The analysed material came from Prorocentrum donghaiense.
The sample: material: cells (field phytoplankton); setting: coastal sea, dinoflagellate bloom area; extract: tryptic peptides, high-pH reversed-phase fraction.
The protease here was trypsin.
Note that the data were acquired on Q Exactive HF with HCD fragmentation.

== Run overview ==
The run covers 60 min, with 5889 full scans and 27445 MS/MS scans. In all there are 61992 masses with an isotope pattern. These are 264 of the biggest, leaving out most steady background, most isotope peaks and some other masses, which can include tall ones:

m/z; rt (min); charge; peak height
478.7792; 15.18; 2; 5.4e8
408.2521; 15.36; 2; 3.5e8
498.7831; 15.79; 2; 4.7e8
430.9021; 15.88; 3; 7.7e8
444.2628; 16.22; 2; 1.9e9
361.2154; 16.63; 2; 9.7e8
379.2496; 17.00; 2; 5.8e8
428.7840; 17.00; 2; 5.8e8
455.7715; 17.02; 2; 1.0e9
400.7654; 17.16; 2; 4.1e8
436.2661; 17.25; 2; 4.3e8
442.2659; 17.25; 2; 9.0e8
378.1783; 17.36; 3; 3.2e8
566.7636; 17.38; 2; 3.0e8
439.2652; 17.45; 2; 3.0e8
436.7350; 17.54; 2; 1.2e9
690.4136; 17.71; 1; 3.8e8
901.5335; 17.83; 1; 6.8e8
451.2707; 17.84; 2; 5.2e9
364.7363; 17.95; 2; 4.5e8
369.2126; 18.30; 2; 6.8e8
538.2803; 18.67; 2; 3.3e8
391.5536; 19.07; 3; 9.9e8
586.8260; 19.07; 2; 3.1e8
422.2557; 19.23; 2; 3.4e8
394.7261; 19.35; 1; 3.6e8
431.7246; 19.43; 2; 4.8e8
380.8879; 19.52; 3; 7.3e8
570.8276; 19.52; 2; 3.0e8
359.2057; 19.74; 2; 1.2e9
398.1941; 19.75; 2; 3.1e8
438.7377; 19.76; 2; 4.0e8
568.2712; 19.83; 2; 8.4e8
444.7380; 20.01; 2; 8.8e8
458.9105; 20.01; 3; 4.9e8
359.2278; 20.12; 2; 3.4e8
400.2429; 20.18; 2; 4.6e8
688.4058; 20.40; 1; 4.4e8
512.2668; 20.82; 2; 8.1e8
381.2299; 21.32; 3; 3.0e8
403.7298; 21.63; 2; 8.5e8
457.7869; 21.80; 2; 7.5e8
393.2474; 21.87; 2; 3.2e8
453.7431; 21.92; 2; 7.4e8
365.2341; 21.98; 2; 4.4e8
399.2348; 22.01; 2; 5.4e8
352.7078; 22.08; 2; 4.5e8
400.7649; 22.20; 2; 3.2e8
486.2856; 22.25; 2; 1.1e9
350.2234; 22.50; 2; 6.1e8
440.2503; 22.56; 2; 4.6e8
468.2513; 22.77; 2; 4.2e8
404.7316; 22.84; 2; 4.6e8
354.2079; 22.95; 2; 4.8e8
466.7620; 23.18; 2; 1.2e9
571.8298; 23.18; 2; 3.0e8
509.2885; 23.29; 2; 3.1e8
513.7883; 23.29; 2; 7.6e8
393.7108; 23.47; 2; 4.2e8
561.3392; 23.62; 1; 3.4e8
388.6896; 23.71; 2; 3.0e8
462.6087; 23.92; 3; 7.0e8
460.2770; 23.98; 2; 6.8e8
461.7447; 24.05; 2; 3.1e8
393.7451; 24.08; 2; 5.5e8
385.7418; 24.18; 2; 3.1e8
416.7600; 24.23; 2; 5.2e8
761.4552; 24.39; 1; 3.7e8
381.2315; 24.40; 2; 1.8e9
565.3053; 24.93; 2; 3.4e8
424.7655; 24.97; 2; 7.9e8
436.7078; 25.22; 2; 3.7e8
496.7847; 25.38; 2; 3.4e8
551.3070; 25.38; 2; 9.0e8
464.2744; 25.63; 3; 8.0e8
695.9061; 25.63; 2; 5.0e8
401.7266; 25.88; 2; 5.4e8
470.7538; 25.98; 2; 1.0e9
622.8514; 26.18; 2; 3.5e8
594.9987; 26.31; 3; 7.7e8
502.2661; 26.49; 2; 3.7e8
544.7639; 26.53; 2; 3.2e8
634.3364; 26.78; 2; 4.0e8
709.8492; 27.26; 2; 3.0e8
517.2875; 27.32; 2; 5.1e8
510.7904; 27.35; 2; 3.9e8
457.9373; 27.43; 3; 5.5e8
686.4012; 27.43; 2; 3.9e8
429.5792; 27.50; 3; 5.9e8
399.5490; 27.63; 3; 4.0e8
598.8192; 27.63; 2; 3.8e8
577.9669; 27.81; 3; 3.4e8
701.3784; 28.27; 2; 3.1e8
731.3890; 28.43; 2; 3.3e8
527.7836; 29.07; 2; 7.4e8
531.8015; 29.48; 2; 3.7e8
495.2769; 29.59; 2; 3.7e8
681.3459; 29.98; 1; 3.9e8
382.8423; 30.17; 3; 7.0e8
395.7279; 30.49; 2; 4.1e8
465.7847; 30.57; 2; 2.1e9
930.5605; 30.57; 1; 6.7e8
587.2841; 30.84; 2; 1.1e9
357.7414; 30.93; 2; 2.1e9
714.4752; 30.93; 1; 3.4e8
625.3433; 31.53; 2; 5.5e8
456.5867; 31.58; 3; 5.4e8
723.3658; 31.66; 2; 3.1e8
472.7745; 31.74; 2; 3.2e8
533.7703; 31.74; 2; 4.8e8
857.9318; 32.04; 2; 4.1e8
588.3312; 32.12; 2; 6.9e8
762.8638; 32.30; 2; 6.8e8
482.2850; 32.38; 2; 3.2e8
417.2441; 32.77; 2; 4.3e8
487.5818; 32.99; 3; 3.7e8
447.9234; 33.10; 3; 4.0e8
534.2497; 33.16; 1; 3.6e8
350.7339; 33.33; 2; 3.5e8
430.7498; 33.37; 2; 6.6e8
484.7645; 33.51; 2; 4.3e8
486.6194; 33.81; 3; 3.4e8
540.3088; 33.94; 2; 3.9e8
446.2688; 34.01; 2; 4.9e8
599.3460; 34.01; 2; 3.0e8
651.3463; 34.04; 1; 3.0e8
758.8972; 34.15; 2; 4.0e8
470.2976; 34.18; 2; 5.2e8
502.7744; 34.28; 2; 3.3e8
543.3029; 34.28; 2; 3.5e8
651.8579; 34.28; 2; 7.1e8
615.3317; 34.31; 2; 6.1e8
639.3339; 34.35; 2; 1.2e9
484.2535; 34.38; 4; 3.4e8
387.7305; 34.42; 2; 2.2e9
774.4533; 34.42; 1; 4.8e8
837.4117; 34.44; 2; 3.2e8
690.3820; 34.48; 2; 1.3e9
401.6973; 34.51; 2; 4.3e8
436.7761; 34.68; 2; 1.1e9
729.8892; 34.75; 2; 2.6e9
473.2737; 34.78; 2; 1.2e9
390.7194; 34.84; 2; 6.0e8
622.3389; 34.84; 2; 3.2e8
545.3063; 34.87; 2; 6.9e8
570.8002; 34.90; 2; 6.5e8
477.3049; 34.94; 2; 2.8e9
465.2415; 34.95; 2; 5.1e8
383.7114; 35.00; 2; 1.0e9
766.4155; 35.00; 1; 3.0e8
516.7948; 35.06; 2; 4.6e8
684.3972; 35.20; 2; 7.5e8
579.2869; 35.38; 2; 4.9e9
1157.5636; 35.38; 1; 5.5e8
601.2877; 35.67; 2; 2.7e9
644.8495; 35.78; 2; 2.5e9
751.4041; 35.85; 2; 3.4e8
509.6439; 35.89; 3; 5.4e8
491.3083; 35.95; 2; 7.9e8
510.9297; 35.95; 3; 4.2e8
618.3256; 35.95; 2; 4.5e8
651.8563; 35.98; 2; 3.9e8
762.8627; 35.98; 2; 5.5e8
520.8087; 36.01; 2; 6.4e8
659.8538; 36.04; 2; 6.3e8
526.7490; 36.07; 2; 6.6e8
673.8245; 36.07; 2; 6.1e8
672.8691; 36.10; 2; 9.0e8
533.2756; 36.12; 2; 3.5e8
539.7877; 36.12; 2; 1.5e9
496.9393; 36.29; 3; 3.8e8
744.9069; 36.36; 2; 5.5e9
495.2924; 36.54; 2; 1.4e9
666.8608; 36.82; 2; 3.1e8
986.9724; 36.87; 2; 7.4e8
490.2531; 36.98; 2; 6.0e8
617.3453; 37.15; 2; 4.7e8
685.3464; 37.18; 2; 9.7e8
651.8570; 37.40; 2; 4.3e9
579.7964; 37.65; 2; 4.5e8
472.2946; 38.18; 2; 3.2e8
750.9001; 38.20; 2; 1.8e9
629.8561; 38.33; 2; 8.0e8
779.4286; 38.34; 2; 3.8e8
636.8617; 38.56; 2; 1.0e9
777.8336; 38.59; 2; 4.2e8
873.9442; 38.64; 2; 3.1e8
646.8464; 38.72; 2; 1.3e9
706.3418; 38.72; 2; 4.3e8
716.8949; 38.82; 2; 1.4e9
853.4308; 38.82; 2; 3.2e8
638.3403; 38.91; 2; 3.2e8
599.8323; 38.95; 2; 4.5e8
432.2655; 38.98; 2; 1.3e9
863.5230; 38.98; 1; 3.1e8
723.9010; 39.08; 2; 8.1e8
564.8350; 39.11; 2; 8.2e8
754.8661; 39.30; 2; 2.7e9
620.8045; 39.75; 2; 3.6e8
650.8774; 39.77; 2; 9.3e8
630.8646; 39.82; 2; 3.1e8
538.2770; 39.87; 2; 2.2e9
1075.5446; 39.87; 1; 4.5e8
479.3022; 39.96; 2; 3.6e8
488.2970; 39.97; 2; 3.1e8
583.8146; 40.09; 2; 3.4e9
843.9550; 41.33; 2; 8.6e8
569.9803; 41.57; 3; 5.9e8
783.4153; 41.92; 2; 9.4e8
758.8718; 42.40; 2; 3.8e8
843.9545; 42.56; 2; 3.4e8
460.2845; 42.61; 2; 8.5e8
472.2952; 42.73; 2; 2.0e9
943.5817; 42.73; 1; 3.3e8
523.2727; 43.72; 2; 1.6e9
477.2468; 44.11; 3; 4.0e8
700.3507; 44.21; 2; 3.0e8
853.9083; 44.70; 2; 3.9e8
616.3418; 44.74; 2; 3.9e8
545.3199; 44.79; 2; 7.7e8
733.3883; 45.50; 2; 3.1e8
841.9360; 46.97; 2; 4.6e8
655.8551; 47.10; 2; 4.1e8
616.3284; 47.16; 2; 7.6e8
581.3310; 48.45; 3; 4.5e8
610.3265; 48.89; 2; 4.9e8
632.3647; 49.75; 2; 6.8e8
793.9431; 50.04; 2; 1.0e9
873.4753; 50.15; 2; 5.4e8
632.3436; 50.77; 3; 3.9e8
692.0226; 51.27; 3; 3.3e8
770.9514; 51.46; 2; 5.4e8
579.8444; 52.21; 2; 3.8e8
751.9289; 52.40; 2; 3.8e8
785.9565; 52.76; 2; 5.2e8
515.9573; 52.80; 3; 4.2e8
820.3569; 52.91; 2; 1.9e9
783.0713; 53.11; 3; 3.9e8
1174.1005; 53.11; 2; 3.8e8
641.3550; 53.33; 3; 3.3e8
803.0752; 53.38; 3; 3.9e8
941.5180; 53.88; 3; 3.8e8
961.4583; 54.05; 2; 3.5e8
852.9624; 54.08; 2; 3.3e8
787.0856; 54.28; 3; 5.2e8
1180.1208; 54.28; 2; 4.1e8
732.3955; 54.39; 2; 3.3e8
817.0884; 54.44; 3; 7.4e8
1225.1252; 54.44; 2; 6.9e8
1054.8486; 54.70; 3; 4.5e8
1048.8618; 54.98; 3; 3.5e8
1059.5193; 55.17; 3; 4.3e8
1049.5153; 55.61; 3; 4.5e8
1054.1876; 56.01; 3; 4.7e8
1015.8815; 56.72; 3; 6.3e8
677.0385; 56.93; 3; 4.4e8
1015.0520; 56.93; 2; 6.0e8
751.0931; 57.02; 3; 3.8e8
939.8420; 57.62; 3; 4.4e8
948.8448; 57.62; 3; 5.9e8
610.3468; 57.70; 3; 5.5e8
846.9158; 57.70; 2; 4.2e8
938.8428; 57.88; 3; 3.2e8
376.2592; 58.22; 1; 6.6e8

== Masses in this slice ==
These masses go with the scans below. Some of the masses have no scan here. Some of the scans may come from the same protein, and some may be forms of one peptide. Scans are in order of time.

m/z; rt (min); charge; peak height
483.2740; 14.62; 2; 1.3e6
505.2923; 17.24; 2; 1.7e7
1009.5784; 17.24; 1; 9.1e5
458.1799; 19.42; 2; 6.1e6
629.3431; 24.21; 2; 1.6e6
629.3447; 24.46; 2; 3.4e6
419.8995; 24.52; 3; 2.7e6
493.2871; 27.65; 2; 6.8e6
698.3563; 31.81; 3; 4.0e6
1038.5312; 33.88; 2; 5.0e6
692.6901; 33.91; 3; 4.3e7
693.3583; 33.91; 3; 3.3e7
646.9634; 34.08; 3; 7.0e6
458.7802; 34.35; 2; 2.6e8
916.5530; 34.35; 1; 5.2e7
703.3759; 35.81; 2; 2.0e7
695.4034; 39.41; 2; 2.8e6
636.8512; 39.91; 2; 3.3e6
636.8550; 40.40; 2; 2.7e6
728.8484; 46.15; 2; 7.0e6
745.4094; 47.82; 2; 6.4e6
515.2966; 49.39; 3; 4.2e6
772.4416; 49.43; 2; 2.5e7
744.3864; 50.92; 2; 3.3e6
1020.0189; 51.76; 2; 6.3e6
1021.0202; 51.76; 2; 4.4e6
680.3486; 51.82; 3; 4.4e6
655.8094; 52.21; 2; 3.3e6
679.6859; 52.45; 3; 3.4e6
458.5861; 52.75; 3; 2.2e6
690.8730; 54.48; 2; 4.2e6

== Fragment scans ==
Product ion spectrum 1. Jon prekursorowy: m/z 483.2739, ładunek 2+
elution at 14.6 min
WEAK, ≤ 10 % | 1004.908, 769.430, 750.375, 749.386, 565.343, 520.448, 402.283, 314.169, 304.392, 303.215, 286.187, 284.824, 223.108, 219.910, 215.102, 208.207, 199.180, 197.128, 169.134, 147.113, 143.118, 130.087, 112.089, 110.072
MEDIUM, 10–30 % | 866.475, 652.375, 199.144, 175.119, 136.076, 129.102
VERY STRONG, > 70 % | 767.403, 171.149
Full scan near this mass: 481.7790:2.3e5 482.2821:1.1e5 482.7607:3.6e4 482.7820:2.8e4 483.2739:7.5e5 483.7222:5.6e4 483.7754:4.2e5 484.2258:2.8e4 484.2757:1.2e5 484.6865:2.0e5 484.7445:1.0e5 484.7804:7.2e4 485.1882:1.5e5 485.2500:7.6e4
Sequence: VVDSYVKR (0.99)
Marked peaks: 136.08 (immonium Y) | 171.15 (a2+) | 175.12 (y1+) | 199.14 (b2+) | 215.10 (int(VD)) | 286.19 (y2-NH3+) | 303.22 (y2+) | 314.17 (b3+) | 402.28 (y3+) | 565.34 (y4+) | 652.38 (y5+) | 749.39 (y6-H2O+) | 750.38 (y6-NH3+) | 767.40 (y6+) | 866.48 (y7+)

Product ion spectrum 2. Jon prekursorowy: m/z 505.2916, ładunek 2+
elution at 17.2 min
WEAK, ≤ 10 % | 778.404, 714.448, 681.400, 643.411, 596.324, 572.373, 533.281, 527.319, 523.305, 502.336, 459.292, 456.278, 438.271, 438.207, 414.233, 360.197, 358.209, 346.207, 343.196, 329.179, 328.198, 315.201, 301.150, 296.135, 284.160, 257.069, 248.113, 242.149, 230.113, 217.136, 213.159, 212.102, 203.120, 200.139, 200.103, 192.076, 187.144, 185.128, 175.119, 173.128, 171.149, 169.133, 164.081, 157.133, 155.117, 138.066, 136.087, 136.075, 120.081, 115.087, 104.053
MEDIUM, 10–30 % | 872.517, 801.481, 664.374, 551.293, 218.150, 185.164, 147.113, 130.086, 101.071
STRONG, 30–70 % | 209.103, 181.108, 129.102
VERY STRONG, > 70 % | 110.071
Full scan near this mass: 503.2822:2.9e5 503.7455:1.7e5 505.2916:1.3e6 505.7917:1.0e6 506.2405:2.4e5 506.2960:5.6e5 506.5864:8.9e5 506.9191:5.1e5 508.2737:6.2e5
Sequence: HASAALLQAK (0.99)
Marked peaks: 101.07 (immonium Q) | 110.07 (immonium H) | 129.10 (y1-H2O+) | 130.09 (y1-NH3+) | 147.11 (y1+) | 157.13 (int(AL-CO)) | 181.11 (a2+) | 185.13 (int(AL)) | 200.10 (int(QA)) | 200.14 (y2-H2O+) | 209.10 (b2+) | 212.10 (int(ASA-H2O)) | 218.15 (y2+) | 230.11 (int(ASA)) | 242.15 (int(LQ)) | 296.14 (b3+) | 301.15 (int(ASAA)) | 328.20 (y3-H2O+) | 329.18 (y3-NH3+) | 343.20 (int(SAAL)) | 346.21 (y3+) | 438.21 (b5+) | 459.29 (y4+) | 533.28 (b6-H2O+) | 551.29 (b6+) | 572.37 (y5+) | 643.41 (y6+) | 664.37 (b7+) | 714.45 (y7+) | 801.48 (y8+) | 872.52 (y9+)

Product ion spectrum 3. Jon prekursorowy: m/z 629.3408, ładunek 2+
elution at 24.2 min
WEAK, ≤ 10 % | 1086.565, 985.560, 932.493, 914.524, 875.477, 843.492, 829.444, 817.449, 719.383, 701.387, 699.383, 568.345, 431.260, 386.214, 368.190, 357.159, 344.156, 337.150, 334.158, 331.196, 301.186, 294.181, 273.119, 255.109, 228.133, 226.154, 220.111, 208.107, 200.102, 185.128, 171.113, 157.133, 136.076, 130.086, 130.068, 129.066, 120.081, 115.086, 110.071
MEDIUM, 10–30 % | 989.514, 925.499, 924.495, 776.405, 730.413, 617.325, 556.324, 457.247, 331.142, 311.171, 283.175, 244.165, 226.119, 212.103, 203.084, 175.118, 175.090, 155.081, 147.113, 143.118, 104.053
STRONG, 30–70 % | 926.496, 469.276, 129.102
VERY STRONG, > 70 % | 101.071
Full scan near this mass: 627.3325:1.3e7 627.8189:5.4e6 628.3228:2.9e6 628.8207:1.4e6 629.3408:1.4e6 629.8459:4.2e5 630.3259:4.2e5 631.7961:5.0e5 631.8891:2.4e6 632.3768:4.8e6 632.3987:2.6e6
Sequence: GSQAALLGSAASPK (0.90)
Marked peaks: 101.07 (immonium Q) | 129.10 (y1-H2O+) | 130.09 (y1-NH3+) | 147.11 (y1+) | 226.15 (y2-H2O+) | 244.17 (y2+) | 255.11 (b3-H2O+) | 273.12 (b3+) | 331.20 (y3+) | 344.16 (b4+) | 617.33 (y7+) | 730.41 (y8+) | 843.49 (y9+) | 914.52 (y10+) | 985.56 (y11+)

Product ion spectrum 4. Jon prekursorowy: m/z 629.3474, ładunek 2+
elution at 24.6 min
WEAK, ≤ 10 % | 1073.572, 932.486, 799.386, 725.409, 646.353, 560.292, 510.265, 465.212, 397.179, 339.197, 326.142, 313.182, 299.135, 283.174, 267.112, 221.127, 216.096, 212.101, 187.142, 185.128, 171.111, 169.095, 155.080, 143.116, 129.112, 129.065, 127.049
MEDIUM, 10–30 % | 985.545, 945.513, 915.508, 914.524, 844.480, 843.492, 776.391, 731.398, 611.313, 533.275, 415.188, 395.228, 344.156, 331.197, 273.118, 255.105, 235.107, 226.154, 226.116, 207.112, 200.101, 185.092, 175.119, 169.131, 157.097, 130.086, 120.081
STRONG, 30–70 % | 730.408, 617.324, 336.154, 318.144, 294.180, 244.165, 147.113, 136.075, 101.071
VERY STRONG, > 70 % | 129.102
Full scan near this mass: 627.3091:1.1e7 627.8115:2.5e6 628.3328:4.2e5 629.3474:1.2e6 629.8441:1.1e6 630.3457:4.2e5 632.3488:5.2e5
Same precursor as scan 3 and at about the same time. Shared peaks include scan 3's b4+, y1+, y2+, y3+, y7+, y8+, y9+ and y10+.
Sequence: GSQAALLGSAASPK (0.90)
Marked peaks: 101.07 (immonium Q) | 127.05 (b2-H2O+) | 129.10 (y1-H2O+) | 130.09 (y1-NH3+) | 147.11 (y1+) | 216.10 (int(GSA)) | 226.15 (y2-H2O+) | 244.17 (y2+) | 255.11 (b3-H2O+) | 273.12 (b3+) | 326.14 (b4-H2O+) | 331.20 (y3+) | 344.16 (b4+) | 397.18 (b5-H2O+) | 510.27 (b6-H2O+) | 617.32 (y7+) | 730.41 (y8+) | 843.49 (y9+) | 914.52 (y10+)

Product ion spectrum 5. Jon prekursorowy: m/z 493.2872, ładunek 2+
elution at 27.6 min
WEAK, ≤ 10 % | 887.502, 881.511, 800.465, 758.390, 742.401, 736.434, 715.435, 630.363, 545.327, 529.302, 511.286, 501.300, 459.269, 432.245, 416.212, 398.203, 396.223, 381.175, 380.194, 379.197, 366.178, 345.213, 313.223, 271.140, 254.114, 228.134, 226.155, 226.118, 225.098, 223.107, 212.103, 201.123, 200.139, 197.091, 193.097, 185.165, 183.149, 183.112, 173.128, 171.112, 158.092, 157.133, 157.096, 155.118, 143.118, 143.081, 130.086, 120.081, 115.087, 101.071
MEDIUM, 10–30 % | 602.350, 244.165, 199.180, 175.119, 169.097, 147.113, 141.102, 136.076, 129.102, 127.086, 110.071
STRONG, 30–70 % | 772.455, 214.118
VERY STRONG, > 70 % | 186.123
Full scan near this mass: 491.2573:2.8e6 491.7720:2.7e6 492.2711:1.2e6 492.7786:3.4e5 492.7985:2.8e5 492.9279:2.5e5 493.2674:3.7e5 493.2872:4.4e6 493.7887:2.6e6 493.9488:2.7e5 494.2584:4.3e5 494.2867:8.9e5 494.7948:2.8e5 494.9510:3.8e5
Sequence: NVGLGLSTPK (0.75)
Marked peaks: 129.10 (y1-H2O+) | 130.09 (y1-NH3+) | 143.12 (int(GL-CO)) | 147.11 (y1+) | 157.10 (int(VG)) | 171.11 (int(GL)) | 173.13 (int(LS-CO)) | 183.11 (int(LS-H2O)) | 186.12 (a2+) | 197.09 (b2-NH3+) | 201.12 (int(LS)) | 214.12 (b2+) | 226.16 (y2-H2O+) | 228.13 (int(GLG)) | 244.17 (y2+) | 254.11 (b3-NH3+) | 271.14 (b3+) | 345.21 (y3+) | 432.25 (y4+) | 545.33 (y5+) | 602.35 (y6+) | 715.44 (y7+) | 772.46 (y8+)

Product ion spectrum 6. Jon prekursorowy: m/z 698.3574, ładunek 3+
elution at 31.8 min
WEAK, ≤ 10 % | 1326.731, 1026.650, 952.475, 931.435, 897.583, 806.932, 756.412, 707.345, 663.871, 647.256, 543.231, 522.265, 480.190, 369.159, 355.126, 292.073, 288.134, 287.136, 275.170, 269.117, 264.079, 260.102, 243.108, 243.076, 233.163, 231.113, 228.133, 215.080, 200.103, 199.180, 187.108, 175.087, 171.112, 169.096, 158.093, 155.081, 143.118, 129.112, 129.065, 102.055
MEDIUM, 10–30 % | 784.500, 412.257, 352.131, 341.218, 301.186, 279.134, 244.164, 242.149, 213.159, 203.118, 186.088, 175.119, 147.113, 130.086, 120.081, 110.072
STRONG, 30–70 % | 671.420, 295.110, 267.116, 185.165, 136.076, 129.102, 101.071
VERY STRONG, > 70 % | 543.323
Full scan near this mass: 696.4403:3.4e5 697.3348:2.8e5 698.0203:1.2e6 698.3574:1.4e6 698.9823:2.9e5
Sequence: M[Oxidation]FGQTGQGDQELLKPGLTR via the M+1 peak (0.99)
Marked peaks: 101.07 (immonium Q) | 102.06 (immonium E) | 120.08 (immonium F) | 129.11 (immonium R) | 143.12 (int(GL-CO)) | 155.08 (int(PG)) | 158.09 (y1-NH3+) | 171.11 (int(GL)) | 175.12 (y1+) | 186.09 (int(GQ)) | 231.11 (b2-CH4SO+) | 243.11 (int(GQG)) | 267.12 (a2+) | 287.14 (int(GQT)) | 288.13 (b3-CH4SO+) | 295.11 (b2+) | 352.13 (b3+) | 480.19 (b4+) | 543.32 (y5+) | 663.87 (y12++) | 671.42 (y6+) | 756.41 (y14++) | 784.50 (y7+) | 806.93 (y15++) | 897.58 (y8+) | 1326.73 (y12+)

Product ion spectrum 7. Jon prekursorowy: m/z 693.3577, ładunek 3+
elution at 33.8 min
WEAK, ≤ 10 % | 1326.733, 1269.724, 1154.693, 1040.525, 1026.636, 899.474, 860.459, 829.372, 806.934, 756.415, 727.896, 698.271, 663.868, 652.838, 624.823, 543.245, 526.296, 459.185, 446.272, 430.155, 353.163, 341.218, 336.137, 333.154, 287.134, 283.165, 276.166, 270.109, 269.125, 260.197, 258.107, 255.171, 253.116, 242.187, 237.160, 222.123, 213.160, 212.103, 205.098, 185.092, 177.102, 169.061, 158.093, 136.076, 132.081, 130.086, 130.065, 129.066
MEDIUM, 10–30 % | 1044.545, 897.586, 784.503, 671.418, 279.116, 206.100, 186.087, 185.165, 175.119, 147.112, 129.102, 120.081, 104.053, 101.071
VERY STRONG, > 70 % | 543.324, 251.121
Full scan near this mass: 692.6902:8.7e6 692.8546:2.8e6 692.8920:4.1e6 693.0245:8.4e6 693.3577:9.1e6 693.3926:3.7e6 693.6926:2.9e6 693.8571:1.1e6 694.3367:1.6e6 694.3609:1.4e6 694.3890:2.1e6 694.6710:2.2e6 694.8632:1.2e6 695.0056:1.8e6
Sequence: MFGQTGQGDQELLKPGLTR via the M+2 peak (0.99)
Marked peaks: 101.07 (immonium Q) | 104.05 (immonium M) | 120.08 (immonium F) | 158.09 (y1-NH3+) | 175.12 (y1+) | 177.10 (int(FG-CO)) | 186.09 (int(GQ)) | 205.10 (int(FG)) | 242.19 (int(LK)) | 251.12 (a2+) | 258.11 (int(QE)) | 269.13 (int(GQT-H2O)) | 276.17 (y2+) | 279.12 (b2+) | 287.13 (int(GQT)) | 333.15 (int(FGQ)) | 336.14 (b3+) | 430.16 (int(GDQE)) | 446.27 (y4+) | 526.30 (y5-NH3+) | 543.32 (y5+) | 663.87 (y12++) | 671.42 (y6+) | 727.90 (y13++) | 756.42 (y14++) | 784.50 (y7+) | 806.93 (y15++) | 897.59 (y8+) | 899.47 (y17++) | 1026.64 (y9+) | 1154.69 (y10+) | 1269.72 (y11+) | 1326.73 (y12+)

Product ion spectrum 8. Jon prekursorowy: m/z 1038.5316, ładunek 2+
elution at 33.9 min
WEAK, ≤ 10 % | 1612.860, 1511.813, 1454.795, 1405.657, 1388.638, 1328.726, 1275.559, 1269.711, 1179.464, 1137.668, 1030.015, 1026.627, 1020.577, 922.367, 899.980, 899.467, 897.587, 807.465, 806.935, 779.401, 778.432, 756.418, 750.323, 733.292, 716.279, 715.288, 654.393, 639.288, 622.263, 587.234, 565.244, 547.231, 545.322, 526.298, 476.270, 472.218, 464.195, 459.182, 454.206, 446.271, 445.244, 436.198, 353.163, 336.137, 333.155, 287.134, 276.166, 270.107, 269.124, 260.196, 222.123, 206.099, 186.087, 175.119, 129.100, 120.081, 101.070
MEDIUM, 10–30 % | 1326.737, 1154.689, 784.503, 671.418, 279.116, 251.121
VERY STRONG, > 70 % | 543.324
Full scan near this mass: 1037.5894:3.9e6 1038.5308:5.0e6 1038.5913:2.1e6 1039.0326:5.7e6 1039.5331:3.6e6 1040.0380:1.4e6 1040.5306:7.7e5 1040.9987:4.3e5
Sequence: MFGQTGQGDQELLKPGLTR (0.99)
Marked peaks: 101.07 (immonium Q) | 120.08 (immonium F) | 175.12 (y1+) | 186.09 (int(GQ)) | 251.12 (a2+) | 269.12 (int(GQT-H2O)) | 276.17 (y2+) | 279.12 (b2+) | 287.13 (int(GQT)) | 333.16 (int(FGQ)) | 336.14 (b3+) | 436.20 (a4+) | 446.27 (y4+) | 464.20 (b4+) | 526.30 (y5-NH3+) | 543.32 (y5+) | 547.23 (b5-H2O+) | 565.24 (b5+) | 622.26 (b6+) | 654.39 (y6-NH3+) | 671.42 (y6+) | 733.29 (b7-NH3+) | 750.32 (b7+) | 756.42 (y14++) | 784.50 (y7+) | 806.94 (y15++) | 897.59 (y8+) | 899.47 (y17++) | 922.37 (b9+) | 1026.63 (y9+) | 1030.02 (parent-NH3++) | 1137.67 (y10-NH3+) | 1154.69 (y10+) | 1179.46 (b11+) | 1269.71 (y11+) | 1326.74 (y12+) | 1454.80 (y13+) | 1511.81 (y14+) | 1612.86 (y15+)

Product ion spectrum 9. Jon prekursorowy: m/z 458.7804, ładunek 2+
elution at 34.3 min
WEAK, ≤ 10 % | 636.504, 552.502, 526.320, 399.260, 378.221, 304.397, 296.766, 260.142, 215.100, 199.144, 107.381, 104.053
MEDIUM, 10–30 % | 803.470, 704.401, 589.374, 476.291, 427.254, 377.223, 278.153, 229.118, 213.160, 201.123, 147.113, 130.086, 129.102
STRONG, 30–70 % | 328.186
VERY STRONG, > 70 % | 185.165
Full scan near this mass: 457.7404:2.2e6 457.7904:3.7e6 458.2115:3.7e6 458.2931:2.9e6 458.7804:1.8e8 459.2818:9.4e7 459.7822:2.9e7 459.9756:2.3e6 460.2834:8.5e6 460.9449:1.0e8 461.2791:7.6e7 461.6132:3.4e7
Sequence: IVDIVVMK (0.99)
Marked peaks: 104.05 (immonium M) | 129.10 (y1-H2O+) | 130.09 (y1-NH3+) | 147.11 (y1+) | 185.17 (a2+) | 199.14 (int(VV)) | 201.12 (int(DI-CO)) | 213.16 (b2+) | 229.12 (int(DI)) | 260.14 (y2-H2O+) | 278.15 (y2+) | 328.19 (b3+) | 377.22 (y3+) | 427.25 (int(VDIV)) | 476.29 (y4+) | 589.37 (y5+) | 704.40 (y6+) | 803.47 (y7+)

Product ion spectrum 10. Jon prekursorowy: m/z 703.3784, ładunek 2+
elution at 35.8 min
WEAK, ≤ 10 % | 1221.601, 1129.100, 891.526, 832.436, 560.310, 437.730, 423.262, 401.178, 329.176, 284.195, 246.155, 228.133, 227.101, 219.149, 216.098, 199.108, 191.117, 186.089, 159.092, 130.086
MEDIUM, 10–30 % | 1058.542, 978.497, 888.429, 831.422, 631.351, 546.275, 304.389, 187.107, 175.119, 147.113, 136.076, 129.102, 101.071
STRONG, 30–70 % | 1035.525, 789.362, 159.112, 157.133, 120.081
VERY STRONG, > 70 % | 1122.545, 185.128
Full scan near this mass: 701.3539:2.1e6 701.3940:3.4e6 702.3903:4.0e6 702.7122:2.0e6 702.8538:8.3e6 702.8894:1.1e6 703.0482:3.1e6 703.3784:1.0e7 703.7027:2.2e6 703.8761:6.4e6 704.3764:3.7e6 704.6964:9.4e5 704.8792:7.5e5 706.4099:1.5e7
Sequence: ALVSGFEAANSLAR (0.99)
Marked peaks: 120.08 (immonium F) | 157.13 (a2+) | 159.11 (int(VS-CO)) | 175.12 (y1+) | 185.13 (b2+) | 187.11 (int(VS)) | 246.16 (y2+) | 284.20 (b3+) | 560.31 (y5+) | 631.35 (y6+) | 831.42 (y8+) | 978.50 (y9+) | 1035.53 (y10+) | 1122.55 (y11+) | 1221.60 (y12+)

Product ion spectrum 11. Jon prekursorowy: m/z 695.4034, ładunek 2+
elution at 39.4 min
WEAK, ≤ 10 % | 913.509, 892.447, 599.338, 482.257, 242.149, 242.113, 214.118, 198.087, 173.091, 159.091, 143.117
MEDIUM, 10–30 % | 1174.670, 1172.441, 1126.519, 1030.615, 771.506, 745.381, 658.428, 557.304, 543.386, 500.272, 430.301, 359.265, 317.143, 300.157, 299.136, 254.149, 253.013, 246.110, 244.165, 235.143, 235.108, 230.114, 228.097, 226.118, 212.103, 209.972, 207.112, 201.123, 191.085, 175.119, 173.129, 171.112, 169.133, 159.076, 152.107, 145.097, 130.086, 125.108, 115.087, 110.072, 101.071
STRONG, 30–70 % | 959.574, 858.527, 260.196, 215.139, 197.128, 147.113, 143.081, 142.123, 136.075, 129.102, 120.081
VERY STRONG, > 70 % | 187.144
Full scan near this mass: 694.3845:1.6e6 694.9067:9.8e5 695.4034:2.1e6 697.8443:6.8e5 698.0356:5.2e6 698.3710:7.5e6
Sequence: no reliable match

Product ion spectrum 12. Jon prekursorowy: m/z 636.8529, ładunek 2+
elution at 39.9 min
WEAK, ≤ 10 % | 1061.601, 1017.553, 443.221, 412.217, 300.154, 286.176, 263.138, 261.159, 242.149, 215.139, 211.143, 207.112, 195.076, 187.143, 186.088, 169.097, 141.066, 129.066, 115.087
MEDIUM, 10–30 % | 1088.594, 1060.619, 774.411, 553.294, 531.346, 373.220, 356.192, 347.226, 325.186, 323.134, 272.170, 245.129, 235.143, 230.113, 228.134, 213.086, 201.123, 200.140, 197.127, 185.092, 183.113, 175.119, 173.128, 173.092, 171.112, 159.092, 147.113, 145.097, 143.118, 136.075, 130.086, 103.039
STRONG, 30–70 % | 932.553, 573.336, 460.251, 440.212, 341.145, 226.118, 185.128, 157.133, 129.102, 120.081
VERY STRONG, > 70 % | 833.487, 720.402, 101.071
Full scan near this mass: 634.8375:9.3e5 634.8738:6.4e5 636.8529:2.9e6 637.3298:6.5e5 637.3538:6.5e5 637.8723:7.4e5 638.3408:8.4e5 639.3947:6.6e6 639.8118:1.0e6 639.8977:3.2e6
Sequence: DPQVLFLSPTR (0.99)
Marked peaks: 101.07 (immonium Q) | 120.08 (immonium F) | 173.13 (int(LS-CO)) | 175.12 (y1+) | 183.11 (int(LS-H2O)) | 185.09 (a2+) | 195.08 (b2-H2O+) | 200.14 (int(QV-CO)) | 201.12 (int(LS)) | 213.09 (b2+) | 226.12 (int(PQ)) | 228.13 (int(QV)) | 261.16 (int(LF)) | 323.13 (b3-H2O+) | 325.19 (int(PQV)) | 341.15 (b3+) | 356.19 (y3-NH3+) | 373.22 (y3+) | 412.22 (a4+) | 440.21 (b4+) | 443.22 (y4-NH3+) | 460.25 (y4+) | 553.29 (b5+) | 573.34 (y5+) | 720.40 (y6+) | 833.49 (y7+) | 932.55 (y8+) | 1060.62 (y9+)

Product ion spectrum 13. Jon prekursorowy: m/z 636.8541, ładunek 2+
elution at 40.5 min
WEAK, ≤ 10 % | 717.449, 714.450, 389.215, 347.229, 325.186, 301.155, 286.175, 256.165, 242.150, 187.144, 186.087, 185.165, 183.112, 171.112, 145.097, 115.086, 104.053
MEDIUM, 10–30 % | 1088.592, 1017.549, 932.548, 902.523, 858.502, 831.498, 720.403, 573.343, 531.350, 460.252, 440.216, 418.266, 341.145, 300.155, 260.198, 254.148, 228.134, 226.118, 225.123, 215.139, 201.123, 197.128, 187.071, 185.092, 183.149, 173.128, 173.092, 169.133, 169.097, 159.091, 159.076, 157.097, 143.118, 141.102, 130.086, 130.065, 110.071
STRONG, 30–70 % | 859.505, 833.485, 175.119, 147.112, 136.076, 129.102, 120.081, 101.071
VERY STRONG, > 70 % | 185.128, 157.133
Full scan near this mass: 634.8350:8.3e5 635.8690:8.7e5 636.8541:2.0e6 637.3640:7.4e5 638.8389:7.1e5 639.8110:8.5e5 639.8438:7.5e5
Same precursor as scan 12. Shared peaks include that scan's b3+, b4+, y1+, y4+, y5+, y6+, y7+ and y8+.
Sequence: DPQVLFLSPTR (0.98)
Marked peaks: 101.07 (immonium Q) | 120.08 (immonium F) | 175.12 (y1+) | 185.09 (a2+) | 341.15 (b3+) | 440.22 (b4+) | 460.25 (y4+) | 573.34 (y5+) | 720.40 (y6+) | 833.49 (y7+) | 932.55 (y8+)

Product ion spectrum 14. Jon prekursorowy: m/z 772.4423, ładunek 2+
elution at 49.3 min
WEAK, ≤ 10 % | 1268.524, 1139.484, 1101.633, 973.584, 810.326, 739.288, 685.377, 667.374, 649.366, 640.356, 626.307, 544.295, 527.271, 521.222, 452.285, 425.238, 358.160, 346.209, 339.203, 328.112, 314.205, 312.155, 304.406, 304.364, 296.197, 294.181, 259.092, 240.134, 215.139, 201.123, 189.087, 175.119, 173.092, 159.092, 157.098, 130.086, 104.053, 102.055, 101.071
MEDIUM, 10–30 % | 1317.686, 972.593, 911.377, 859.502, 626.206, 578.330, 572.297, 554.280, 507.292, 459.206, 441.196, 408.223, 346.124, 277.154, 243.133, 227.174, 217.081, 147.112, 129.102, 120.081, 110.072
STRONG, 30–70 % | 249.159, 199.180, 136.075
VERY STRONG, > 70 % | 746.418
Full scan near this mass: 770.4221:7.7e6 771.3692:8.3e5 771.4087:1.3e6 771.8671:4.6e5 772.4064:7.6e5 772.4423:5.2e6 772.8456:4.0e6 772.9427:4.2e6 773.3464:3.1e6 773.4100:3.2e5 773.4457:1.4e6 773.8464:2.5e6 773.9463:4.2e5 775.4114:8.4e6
Sequence: LLSEELLPAAVGGFK (0.99)
Marked peaks: 102.06 (immonium E) | 120.08 (immonium F) | 129.10 (y1-H2O+) | 130.09 (y1-NH3+) | 147.11 (y1+) | 157.10 (int(VG)) | 189.09 (int(SE-CO)) | 199.18 (a2+) | 201.12 (int(LS)) | 215.14 (int(EL-CO)) | 217.08 (int(SE)) | 227.17 (b2+) | 240.13 (int(PAA)) | 243.13 (int(EL)) | 259.09 (int(EE)) | 277.15 (y2-NH3+) | 294.18 (y2+) | 296.20 (b3-H2O+) | 314.21 (b3+) | 328.11 (int(SEE-H2O)) | 339.20 (int(PAAV)) | 346.12 (int(SEE)) | 408.22 (y4+) | 425.24 (b4-H2O+) | 459.21 (int(LSEE)) | 507.29 (y5+) | 544.30 (a5+) | 554.28 (b5-H2O+) | 572.30 (b5+) | 578.33 (y6+) | 649.37 (y7+) | 667.37 (b6-H2O+) | 685.38 (b6+) | 746.42 (y8+) | 859.50 (y9+) | 972.59 (y10+) | 1101.63 (y11+) | 1317.69 (y13+)

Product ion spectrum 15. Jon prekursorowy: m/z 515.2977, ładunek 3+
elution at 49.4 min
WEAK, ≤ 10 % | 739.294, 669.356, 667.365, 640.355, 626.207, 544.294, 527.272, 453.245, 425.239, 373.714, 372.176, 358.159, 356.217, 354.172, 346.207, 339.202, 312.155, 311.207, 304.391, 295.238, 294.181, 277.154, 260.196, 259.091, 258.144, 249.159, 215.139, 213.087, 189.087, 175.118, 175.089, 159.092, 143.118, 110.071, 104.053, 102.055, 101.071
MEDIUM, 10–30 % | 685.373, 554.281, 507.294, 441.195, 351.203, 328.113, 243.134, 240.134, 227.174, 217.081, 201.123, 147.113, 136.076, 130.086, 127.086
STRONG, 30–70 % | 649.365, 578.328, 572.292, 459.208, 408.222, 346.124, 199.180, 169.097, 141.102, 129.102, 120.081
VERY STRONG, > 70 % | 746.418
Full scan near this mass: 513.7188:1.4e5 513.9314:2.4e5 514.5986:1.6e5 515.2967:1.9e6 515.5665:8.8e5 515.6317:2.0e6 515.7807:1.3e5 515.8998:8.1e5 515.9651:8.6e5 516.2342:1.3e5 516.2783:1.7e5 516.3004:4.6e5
The same neutral mass as scan 14, at another charge and at about the same time. Recurring here: that scan's b6+, y1+, y2+, y4+, y5+, y6+, y7+ and y8+.
Sequence: LLSEELLPAAVGGFK (0.99)
Marked peaks: 102.06 (immonium E) | 120.08 (immonium F) | 129.10 (y1-H2O+) | 130.09 (y1-NH3+) | 141.10 (int(PA-CO)) | 147.11 (y1+) | 169.10 (int(PA)) | 189.09 (int(SE-CO)) | 199.18 (a2+) | 201.12 (int(LS)) | 215.14 (int(EL-CO)) | 217.08 (int(SE)) | 227.17 (b2+) | 240.13 (int(PAA)) | 243.13 (int(EL)) | 259.09 (int(EE)) | 277.15 (y2-NH3+) | 294.18 (y2+) | 328.11 (int(SEE-H2O)) | 339.20 (int(PAAV)) | 346.12 (int(SEE)) | 351.20 (y3+) | 356.22 (int(ELL)) | 372.18 (int(EEL)) | 373.71 (y8++) | 408.22 (y4+) | 425.24 (b4-H2O+) | 453.25 (int(PAAVGG)) | 459.21 (int(LSEE)) | 507.29 (y5+) | 544.29 (a5+) | 554.28 (b5-H2O+) | 572.29 (b5+) | 578.33 (y6+) | 649.37 (y7+) | 667.37 (b6-H2O+) | 685.37 (b6+) | 746.42 (y8+)

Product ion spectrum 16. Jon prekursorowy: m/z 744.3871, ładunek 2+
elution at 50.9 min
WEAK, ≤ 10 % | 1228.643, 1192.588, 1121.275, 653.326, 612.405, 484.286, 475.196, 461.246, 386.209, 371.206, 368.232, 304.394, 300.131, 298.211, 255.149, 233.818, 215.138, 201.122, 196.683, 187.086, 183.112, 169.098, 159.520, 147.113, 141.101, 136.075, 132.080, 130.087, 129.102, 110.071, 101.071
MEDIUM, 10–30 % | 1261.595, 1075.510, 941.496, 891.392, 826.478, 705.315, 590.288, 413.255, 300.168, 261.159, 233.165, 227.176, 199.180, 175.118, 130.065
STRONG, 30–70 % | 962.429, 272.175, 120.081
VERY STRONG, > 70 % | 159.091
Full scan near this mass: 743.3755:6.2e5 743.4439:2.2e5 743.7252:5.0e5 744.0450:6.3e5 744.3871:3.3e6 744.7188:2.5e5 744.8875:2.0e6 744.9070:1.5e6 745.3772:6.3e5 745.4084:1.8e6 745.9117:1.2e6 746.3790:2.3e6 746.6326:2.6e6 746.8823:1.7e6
Sequence: LLWIAWDEGTQR (0.99)
Marked peaks: 101.07 (immonium Q) | 159.09 (immonium W) | 175.12 (y1+) | 199.18 (a2+) | 227.18 (b2+) | 272.18 (int(LW-CO)) | 300.17 (int(LW)) | 371.21 (int(WIA)) | 386.21 (y3-H2O+) | 413.26 (b3+) | 461.25 (y4+) | 590.29 (y5+) | 705.32 (y6+) | 891.39 (y7+) | 962.43 (y8+) | 1075.51 (y9+) | 1261.60 (y10+)

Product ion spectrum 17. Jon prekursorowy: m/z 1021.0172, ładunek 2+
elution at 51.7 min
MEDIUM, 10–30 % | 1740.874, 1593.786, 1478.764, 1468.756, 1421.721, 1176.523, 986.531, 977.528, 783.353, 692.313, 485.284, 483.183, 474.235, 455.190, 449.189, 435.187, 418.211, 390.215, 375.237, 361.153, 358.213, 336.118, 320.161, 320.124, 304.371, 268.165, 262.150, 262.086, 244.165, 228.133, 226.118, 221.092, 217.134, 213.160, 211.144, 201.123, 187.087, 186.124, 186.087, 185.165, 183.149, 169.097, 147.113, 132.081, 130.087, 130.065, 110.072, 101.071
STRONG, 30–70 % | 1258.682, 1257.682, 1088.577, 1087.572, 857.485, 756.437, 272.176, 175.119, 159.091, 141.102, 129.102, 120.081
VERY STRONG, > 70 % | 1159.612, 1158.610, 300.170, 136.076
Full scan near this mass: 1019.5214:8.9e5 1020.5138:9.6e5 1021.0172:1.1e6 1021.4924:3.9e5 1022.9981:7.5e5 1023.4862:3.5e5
Sequence: LWFDGYVATETPANVLSR via the M+2 peak (0.99)
Marked peaks: 120.08 (immonium F) | 136.08 (immonium Y) | 141.10 (int(PA-CO)) | 159.09 (immonium W) | 169.10 (int(PA)) | 175.12 (y1+) | 185.17 (int(VL-CO)) | 186.09 (int(AN)) | 201.12 (int(LS)) | 213.16 (int(VL)) | 221.09 (int(GY)) | 262.15 (y2+) | 272.18 (a2+) | 300.17 (b2+) | 320.12 (int(FDG)) | 320.16 (int(GYV)) | 336.12 (int(DGY)) | 358.21 (y3-NH3+) | 375.24 (y3+) | 435.19 (int(DGYV)) | 756.44 (y7+) | 857.49 (y8+) | 986.53 (y9+) | 1087.57 (y10+) | 1088.58 (y10+ M+1) | 1158.61 (y11+) | 1159.61 (y11+ M+1) | 1257.68 (y12+) | 1258.68 (y12+ M+1)

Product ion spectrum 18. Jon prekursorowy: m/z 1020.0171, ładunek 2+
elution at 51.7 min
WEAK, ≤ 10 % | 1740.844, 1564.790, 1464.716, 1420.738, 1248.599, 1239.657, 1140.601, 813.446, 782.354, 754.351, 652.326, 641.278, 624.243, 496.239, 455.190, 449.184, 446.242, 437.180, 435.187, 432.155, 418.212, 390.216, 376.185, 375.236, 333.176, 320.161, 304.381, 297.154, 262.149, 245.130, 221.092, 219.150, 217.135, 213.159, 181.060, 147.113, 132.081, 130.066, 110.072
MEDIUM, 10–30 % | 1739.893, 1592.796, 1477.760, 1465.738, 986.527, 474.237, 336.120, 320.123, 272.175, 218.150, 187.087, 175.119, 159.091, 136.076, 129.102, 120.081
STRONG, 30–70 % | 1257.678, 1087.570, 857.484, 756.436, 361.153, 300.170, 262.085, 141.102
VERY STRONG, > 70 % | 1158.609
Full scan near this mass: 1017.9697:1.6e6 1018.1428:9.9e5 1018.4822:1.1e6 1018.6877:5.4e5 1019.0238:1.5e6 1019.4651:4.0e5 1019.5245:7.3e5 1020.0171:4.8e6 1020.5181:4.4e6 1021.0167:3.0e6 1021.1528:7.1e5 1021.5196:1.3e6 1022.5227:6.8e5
Sequence: LWFDGYVATETPANVLSR (0.99)
Marked peaks: 120.08 (immonium F) | 136.08 (immonium Y) | 159.09 (immonium W) | 175.12 (y1+) | 213.16 (int(VL)) | 221.09 (int(GY)) | 262.15 (y2+) | 272.18 (a2+) | 300.17 (b2+) | 320.12 (int(FDG)) | 320.16 (int(GYV)) | 336.12 (int(DGY)) | 375.24 (y3+) | 435.19 (int(DGYV)) | 449.18 (int(WFD)) | 754.35 (a6+) | 756.44 (y7+) | 782.35 (b6+) | 857.48 (y8+) | 986.53 (y9+) | 1087.57 (y10+) | 1140.60 (y11-H2O+) | 1158.61 (y11+) | 1239.66 (y12-H2O+) | 1257.68 (y12+) | 1420.74 (y13+) | 1477.76 (y14+) | 1592.80 (y15+)

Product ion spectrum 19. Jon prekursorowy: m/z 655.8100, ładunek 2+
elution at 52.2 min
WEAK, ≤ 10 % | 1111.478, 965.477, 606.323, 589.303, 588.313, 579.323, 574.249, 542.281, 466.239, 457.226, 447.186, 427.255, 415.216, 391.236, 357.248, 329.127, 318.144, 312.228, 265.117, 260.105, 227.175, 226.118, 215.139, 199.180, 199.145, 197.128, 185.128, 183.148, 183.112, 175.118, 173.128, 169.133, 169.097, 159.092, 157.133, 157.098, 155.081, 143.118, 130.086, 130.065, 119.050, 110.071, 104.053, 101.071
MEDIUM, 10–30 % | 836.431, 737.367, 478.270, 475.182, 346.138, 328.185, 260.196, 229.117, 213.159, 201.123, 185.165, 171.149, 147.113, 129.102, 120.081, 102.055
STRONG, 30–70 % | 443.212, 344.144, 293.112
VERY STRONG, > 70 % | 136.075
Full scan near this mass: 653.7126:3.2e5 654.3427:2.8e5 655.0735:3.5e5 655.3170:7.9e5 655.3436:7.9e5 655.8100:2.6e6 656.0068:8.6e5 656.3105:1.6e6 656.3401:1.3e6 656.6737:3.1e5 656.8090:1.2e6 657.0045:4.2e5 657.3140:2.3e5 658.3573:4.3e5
Sequence: [Gln->pyro-Glu]-QAYEVMQSMIK (0.99)
Marked peaks: 101.07 (immonium Q) | 102.06 (immonium E) | 104.05 (immonium M) | 129.10 (y1-H2O+) | 130.09 (y1-NH3+) | 136.08 (immonium Y) | 147.11 (y1+) | 155.08 (a2+) | 201.12 (int(EV-CO)) | 229.12 (int(EV)) | 260.11 (int(MQ)) | 260.20 (y2+) | 265.12 (int(YE-CO)) | 293.11 (int(YE)) | 318.14 (a3+) | 346.14 (b3+) | 391.24 (y3+) | 447.19 (a4+) | 475.18 (b4+) | 478.27 (y4+) | 574.25 (b5+) | 588.31 (y5-H2O+) | 589.30 (y5-NH3+) | 606.32 (y5+) | 737.37 (y6+) | 836.43 (y7+) | 965.48 (y8+)

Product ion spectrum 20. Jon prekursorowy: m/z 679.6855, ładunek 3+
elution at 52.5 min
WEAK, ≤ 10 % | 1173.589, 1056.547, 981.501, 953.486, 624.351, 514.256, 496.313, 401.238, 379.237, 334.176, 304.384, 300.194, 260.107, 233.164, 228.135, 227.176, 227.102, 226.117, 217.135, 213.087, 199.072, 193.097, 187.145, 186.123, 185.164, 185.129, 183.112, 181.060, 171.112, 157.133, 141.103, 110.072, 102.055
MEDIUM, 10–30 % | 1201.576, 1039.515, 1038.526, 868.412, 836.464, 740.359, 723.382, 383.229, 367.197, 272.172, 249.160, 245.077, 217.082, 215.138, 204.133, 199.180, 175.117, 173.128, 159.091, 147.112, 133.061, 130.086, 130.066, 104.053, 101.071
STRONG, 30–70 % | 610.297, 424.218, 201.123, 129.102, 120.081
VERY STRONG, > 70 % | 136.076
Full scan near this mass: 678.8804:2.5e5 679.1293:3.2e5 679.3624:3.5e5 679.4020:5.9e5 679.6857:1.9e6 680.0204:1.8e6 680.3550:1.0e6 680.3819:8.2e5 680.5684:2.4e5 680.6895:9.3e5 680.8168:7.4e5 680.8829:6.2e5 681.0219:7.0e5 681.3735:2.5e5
Sequence: [Carbamyl]-EDLLPEQLGYILWGYGK (0.65)
Marked peaks: 101.07 (immonium Q) | 102.06 (immonium E) | 129.10 (y1-H2O+) | 130.09 (y1-NH3+) | 136.08 (immonium Y) | 147.11 (y1+) | 159.09 (immonium W) | 171.11 (int(LG)) | 186.12 (y2-H2O+) | 199.18 (int(LL-CO)) | 204.13 (y2+) | 227.10 (int(PE)) | 227.18 (int(LL)) | 334.18 (int(LGY)) | 367.20 (y3+) | 424.22 (y4+) | 514.26 (b4+) | 610.30 (y5+) | 723.38 (y6+) | 836.46 (y7+) | 868.41 (b7+) | 953.49 (a8+) | 981.50 (b8+) | 1039.52 (y9-NH3+) | 1056.55 (y9+) | 1201.58 (b10+)

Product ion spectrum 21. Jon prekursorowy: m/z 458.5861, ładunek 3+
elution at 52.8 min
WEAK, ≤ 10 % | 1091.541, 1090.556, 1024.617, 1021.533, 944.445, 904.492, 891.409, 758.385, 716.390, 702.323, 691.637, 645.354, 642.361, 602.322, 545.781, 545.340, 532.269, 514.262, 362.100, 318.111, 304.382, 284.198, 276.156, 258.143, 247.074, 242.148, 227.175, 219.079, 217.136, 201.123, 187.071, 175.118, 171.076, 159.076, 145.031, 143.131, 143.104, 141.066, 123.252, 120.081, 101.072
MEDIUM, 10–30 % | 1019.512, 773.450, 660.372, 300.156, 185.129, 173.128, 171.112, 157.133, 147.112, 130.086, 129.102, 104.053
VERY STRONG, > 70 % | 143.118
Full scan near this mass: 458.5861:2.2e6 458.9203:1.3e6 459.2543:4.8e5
Sequence: GLIADMIDRLEK (0.99)
Marked peaks: 104.05 (immonium M) | 129.10 (y1-H2O+) | 130.09 (y1-NH3+) | 143.12 (a2+) | 147.11 (y1+) | 157.13 (int(IA-CO)) | 159.08 (int(AD-CO)) | 171.11 (b2+) | 185.13 (int(IA)) | 187.07 (int(AD)) | 219.08 (int(DM-CO)) | 227.18 (int(LI)) | 247.07 (int(DM)) | 258.14 (y2-H2O+) | 276.16 (y2+) | 284.20 (b3+) | 300.16 (int(IAD)) | 318.11 (int(ADM)) | 514.26 (int(DRLE)) | 545.34 (y4+) | 545.78 (y9++) | 602.32 (y10++) | 642.36 (y5-H2O+) | 660.37 (y5+) | 773.45 (y6+) | 904.49 (y7+) | 1019.51 (y8+) | 1090.56 (y9+)

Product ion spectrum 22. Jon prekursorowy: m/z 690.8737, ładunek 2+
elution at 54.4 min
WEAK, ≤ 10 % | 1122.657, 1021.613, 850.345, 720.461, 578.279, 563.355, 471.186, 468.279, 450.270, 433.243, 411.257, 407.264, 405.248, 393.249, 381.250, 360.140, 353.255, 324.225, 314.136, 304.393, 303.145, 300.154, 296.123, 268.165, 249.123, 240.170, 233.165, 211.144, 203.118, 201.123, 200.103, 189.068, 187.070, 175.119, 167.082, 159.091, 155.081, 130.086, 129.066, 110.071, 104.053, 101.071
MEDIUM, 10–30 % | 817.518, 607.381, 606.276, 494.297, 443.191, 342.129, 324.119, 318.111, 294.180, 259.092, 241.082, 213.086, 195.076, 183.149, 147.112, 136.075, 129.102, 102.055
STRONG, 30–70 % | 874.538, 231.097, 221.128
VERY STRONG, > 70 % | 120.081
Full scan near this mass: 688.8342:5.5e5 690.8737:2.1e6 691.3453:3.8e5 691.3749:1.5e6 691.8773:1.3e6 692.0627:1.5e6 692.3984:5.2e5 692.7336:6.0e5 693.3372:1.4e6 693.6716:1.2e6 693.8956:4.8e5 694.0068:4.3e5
Sequence: EETFGPILSIFK (0.99)
Marked peaks: 102.06 (a1+) | 120.08 (immonium F) | 129.10 (y1-H2O+) | 130.09 (y1-NH3+) | 147.11 (y1+) | 155.08 (int(GP)) | 183.15 (int(PI-CO)) | 201.12 (int(LS)) | 211.14 (int(PI)) | 221.13 (int(TF-CO)) | 231.10 (a2+) | 241.08 (b2-H2O+) | 249.12 (int(TF)) | 259.09 (b2+) | 268.17 (int(GPI)) | 294.18 (y2+) | 342.13 (b3-H2O+) | 360.14 (b3+) | 381.25 (int(GPIL)) | 407.26 (y3+) | 411.26 (int(PILS)) | 494.30 (y4+) | 607.38 (y5+) | 720.46 (y6+) | 817.52 (y7+) | 874.54 (y8+) | 1021.61 (y9+) | 1122.66 (y10+)

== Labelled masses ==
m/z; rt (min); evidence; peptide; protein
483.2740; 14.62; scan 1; VVDSYVKR; Amine oxidase domain-containing protein (A0ABN9Y8W4)
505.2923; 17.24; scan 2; HASAALLQAK; a variant or close relative of Uncharacterized protein (A0ABN9TIY2)
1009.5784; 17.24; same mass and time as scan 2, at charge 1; HASAALLQAK; a variant or close relative of Uncharacterized protein (A0ABN9TIY2)
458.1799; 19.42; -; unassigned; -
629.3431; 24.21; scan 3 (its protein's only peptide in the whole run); GSQAALLGSAASPK; Conserved oligomeric Golgi complex subunit 8 (A0ABN9XQR4) (rests on one peptide)
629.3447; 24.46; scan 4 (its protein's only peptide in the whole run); GSQAALLGSAASPK; Conserved oligomeric Golgi complex subunit 8 (A0ABN9XQR4) (rests on one peptide)
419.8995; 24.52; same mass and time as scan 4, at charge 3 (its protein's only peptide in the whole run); GSQAALLGSAASPK; Conserved oligomeric Golgi complex subunit 8 (A0ABN9XQR4) (rests on one peptide)
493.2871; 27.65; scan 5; NVGLGLSTPK (uncertain); -
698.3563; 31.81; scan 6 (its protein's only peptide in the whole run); M[Oxidation]FGQTGQGDQELLKPGLTR via the M+1 peak; Uncharacterized protein (A0ABN9WAL4) (rests on one peptide)
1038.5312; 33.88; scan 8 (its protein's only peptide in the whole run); MFGQTGQGDQELLKPGLTR; Uncharacterized protein (A0ABN9WAL4) (rests on one peptide)
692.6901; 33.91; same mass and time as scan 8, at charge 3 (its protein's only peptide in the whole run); MFGQTGQGDQELLKPGLTR; Uncharacterized protein (A0ABN9WAL4) (rests on one peptide)
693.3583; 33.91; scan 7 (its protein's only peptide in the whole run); MFGQTGQGDQELLKPGLTR via the M+2 peak; Uncharacterized protein (A0ABN9WAL4) (rests on one peptide)
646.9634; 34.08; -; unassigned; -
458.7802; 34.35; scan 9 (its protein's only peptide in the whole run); IVDIVVMK; RRM domain-containing protein (A0ABN9SEU9) (rests on one peptide)
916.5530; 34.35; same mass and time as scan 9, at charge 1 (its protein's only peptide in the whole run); IVDIVVMK; RRM domain-containing protein (A0ABN9SEU9) (rests on one peptide)
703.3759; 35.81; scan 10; ALVSGFEAANSLAR; Amine oxidase domain-containing protein (A0ABN9Y8W4)
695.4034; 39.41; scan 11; unassigned; -
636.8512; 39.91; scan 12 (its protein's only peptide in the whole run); DPQVLFLSPTR; RNA helicase (A0ABN9U884) (rests on one peptide)
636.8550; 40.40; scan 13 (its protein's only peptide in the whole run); DPQVLFLSPTR; RNA helicase (A0ABN9U884) (rests on one peptide)
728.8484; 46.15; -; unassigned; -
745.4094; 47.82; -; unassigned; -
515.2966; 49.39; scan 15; LLSEELLPAAVGGFK; Amine oxidase domain-containing protein (A0ABN9Y8W4)
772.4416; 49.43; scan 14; LLSEELLPAAVGGFK; Amine oxidase domain-containing protein (A0ABN9Y8W4)
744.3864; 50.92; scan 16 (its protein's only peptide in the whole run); LLWIAWDEGTQR; Uncharacterized protein (A0ABN9TCX6) (rests on one peptide)
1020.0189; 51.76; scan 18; LWFDGYVATETPANVLSR; Amine oxidase domain-containing protein (A0ABN9Y8W4)
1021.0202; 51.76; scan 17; LWFDGYVATETPANVLSR via the M+2 peak; Amine oxidase domain-containing protein (A0ABN9Y8W4)
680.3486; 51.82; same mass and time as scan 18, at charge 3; LWFDGYVATETPANVLSR; Amine oxidase domain-containing protein (A0ABN9Y8W4)
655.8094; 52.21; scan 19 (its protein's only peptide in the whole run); [Gln->pyro-Glu]-QAYEVMQSMIK; RNA helicase (A0ABN9WKZ6) (rests on one peptide)
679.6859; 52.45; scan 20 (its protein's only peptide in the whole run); [Carbamyl]-EDLLPEQLGYILWGYGK (uncertain); RAP domain-containing protein (A0ABN9UP32), if the peptide is right (rests on one peptide)
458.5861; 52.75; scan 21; GLIADMIDRLEK; Uncharacterized protein (A0ABN9TIY2)
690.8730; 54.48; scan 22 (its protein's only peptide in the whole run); EETFGPILSIFK; Aldehyde dehydrogenase domain-containing protein (A0ABN9TZK6) (rests on one peptide)

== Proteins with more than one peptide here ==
- Scans 1, 10, 14, 15, 17 and 18: 4 peptides of Amine oxidase domain-containing protein (PCOR1329_LOCUS83598, A0ABN9Y8W4, Prorocentrum cordatum). These scans cover residues 182-199, 255-269, 273-280 and 330-343 of its 392 residues.
- Scans 2 and 21: 2 peptides of Uncharacterized protein (PCOR1329_LOCUS39564, A0ABN9TIY2, Prorocentrum cordatum) or of its close relatives.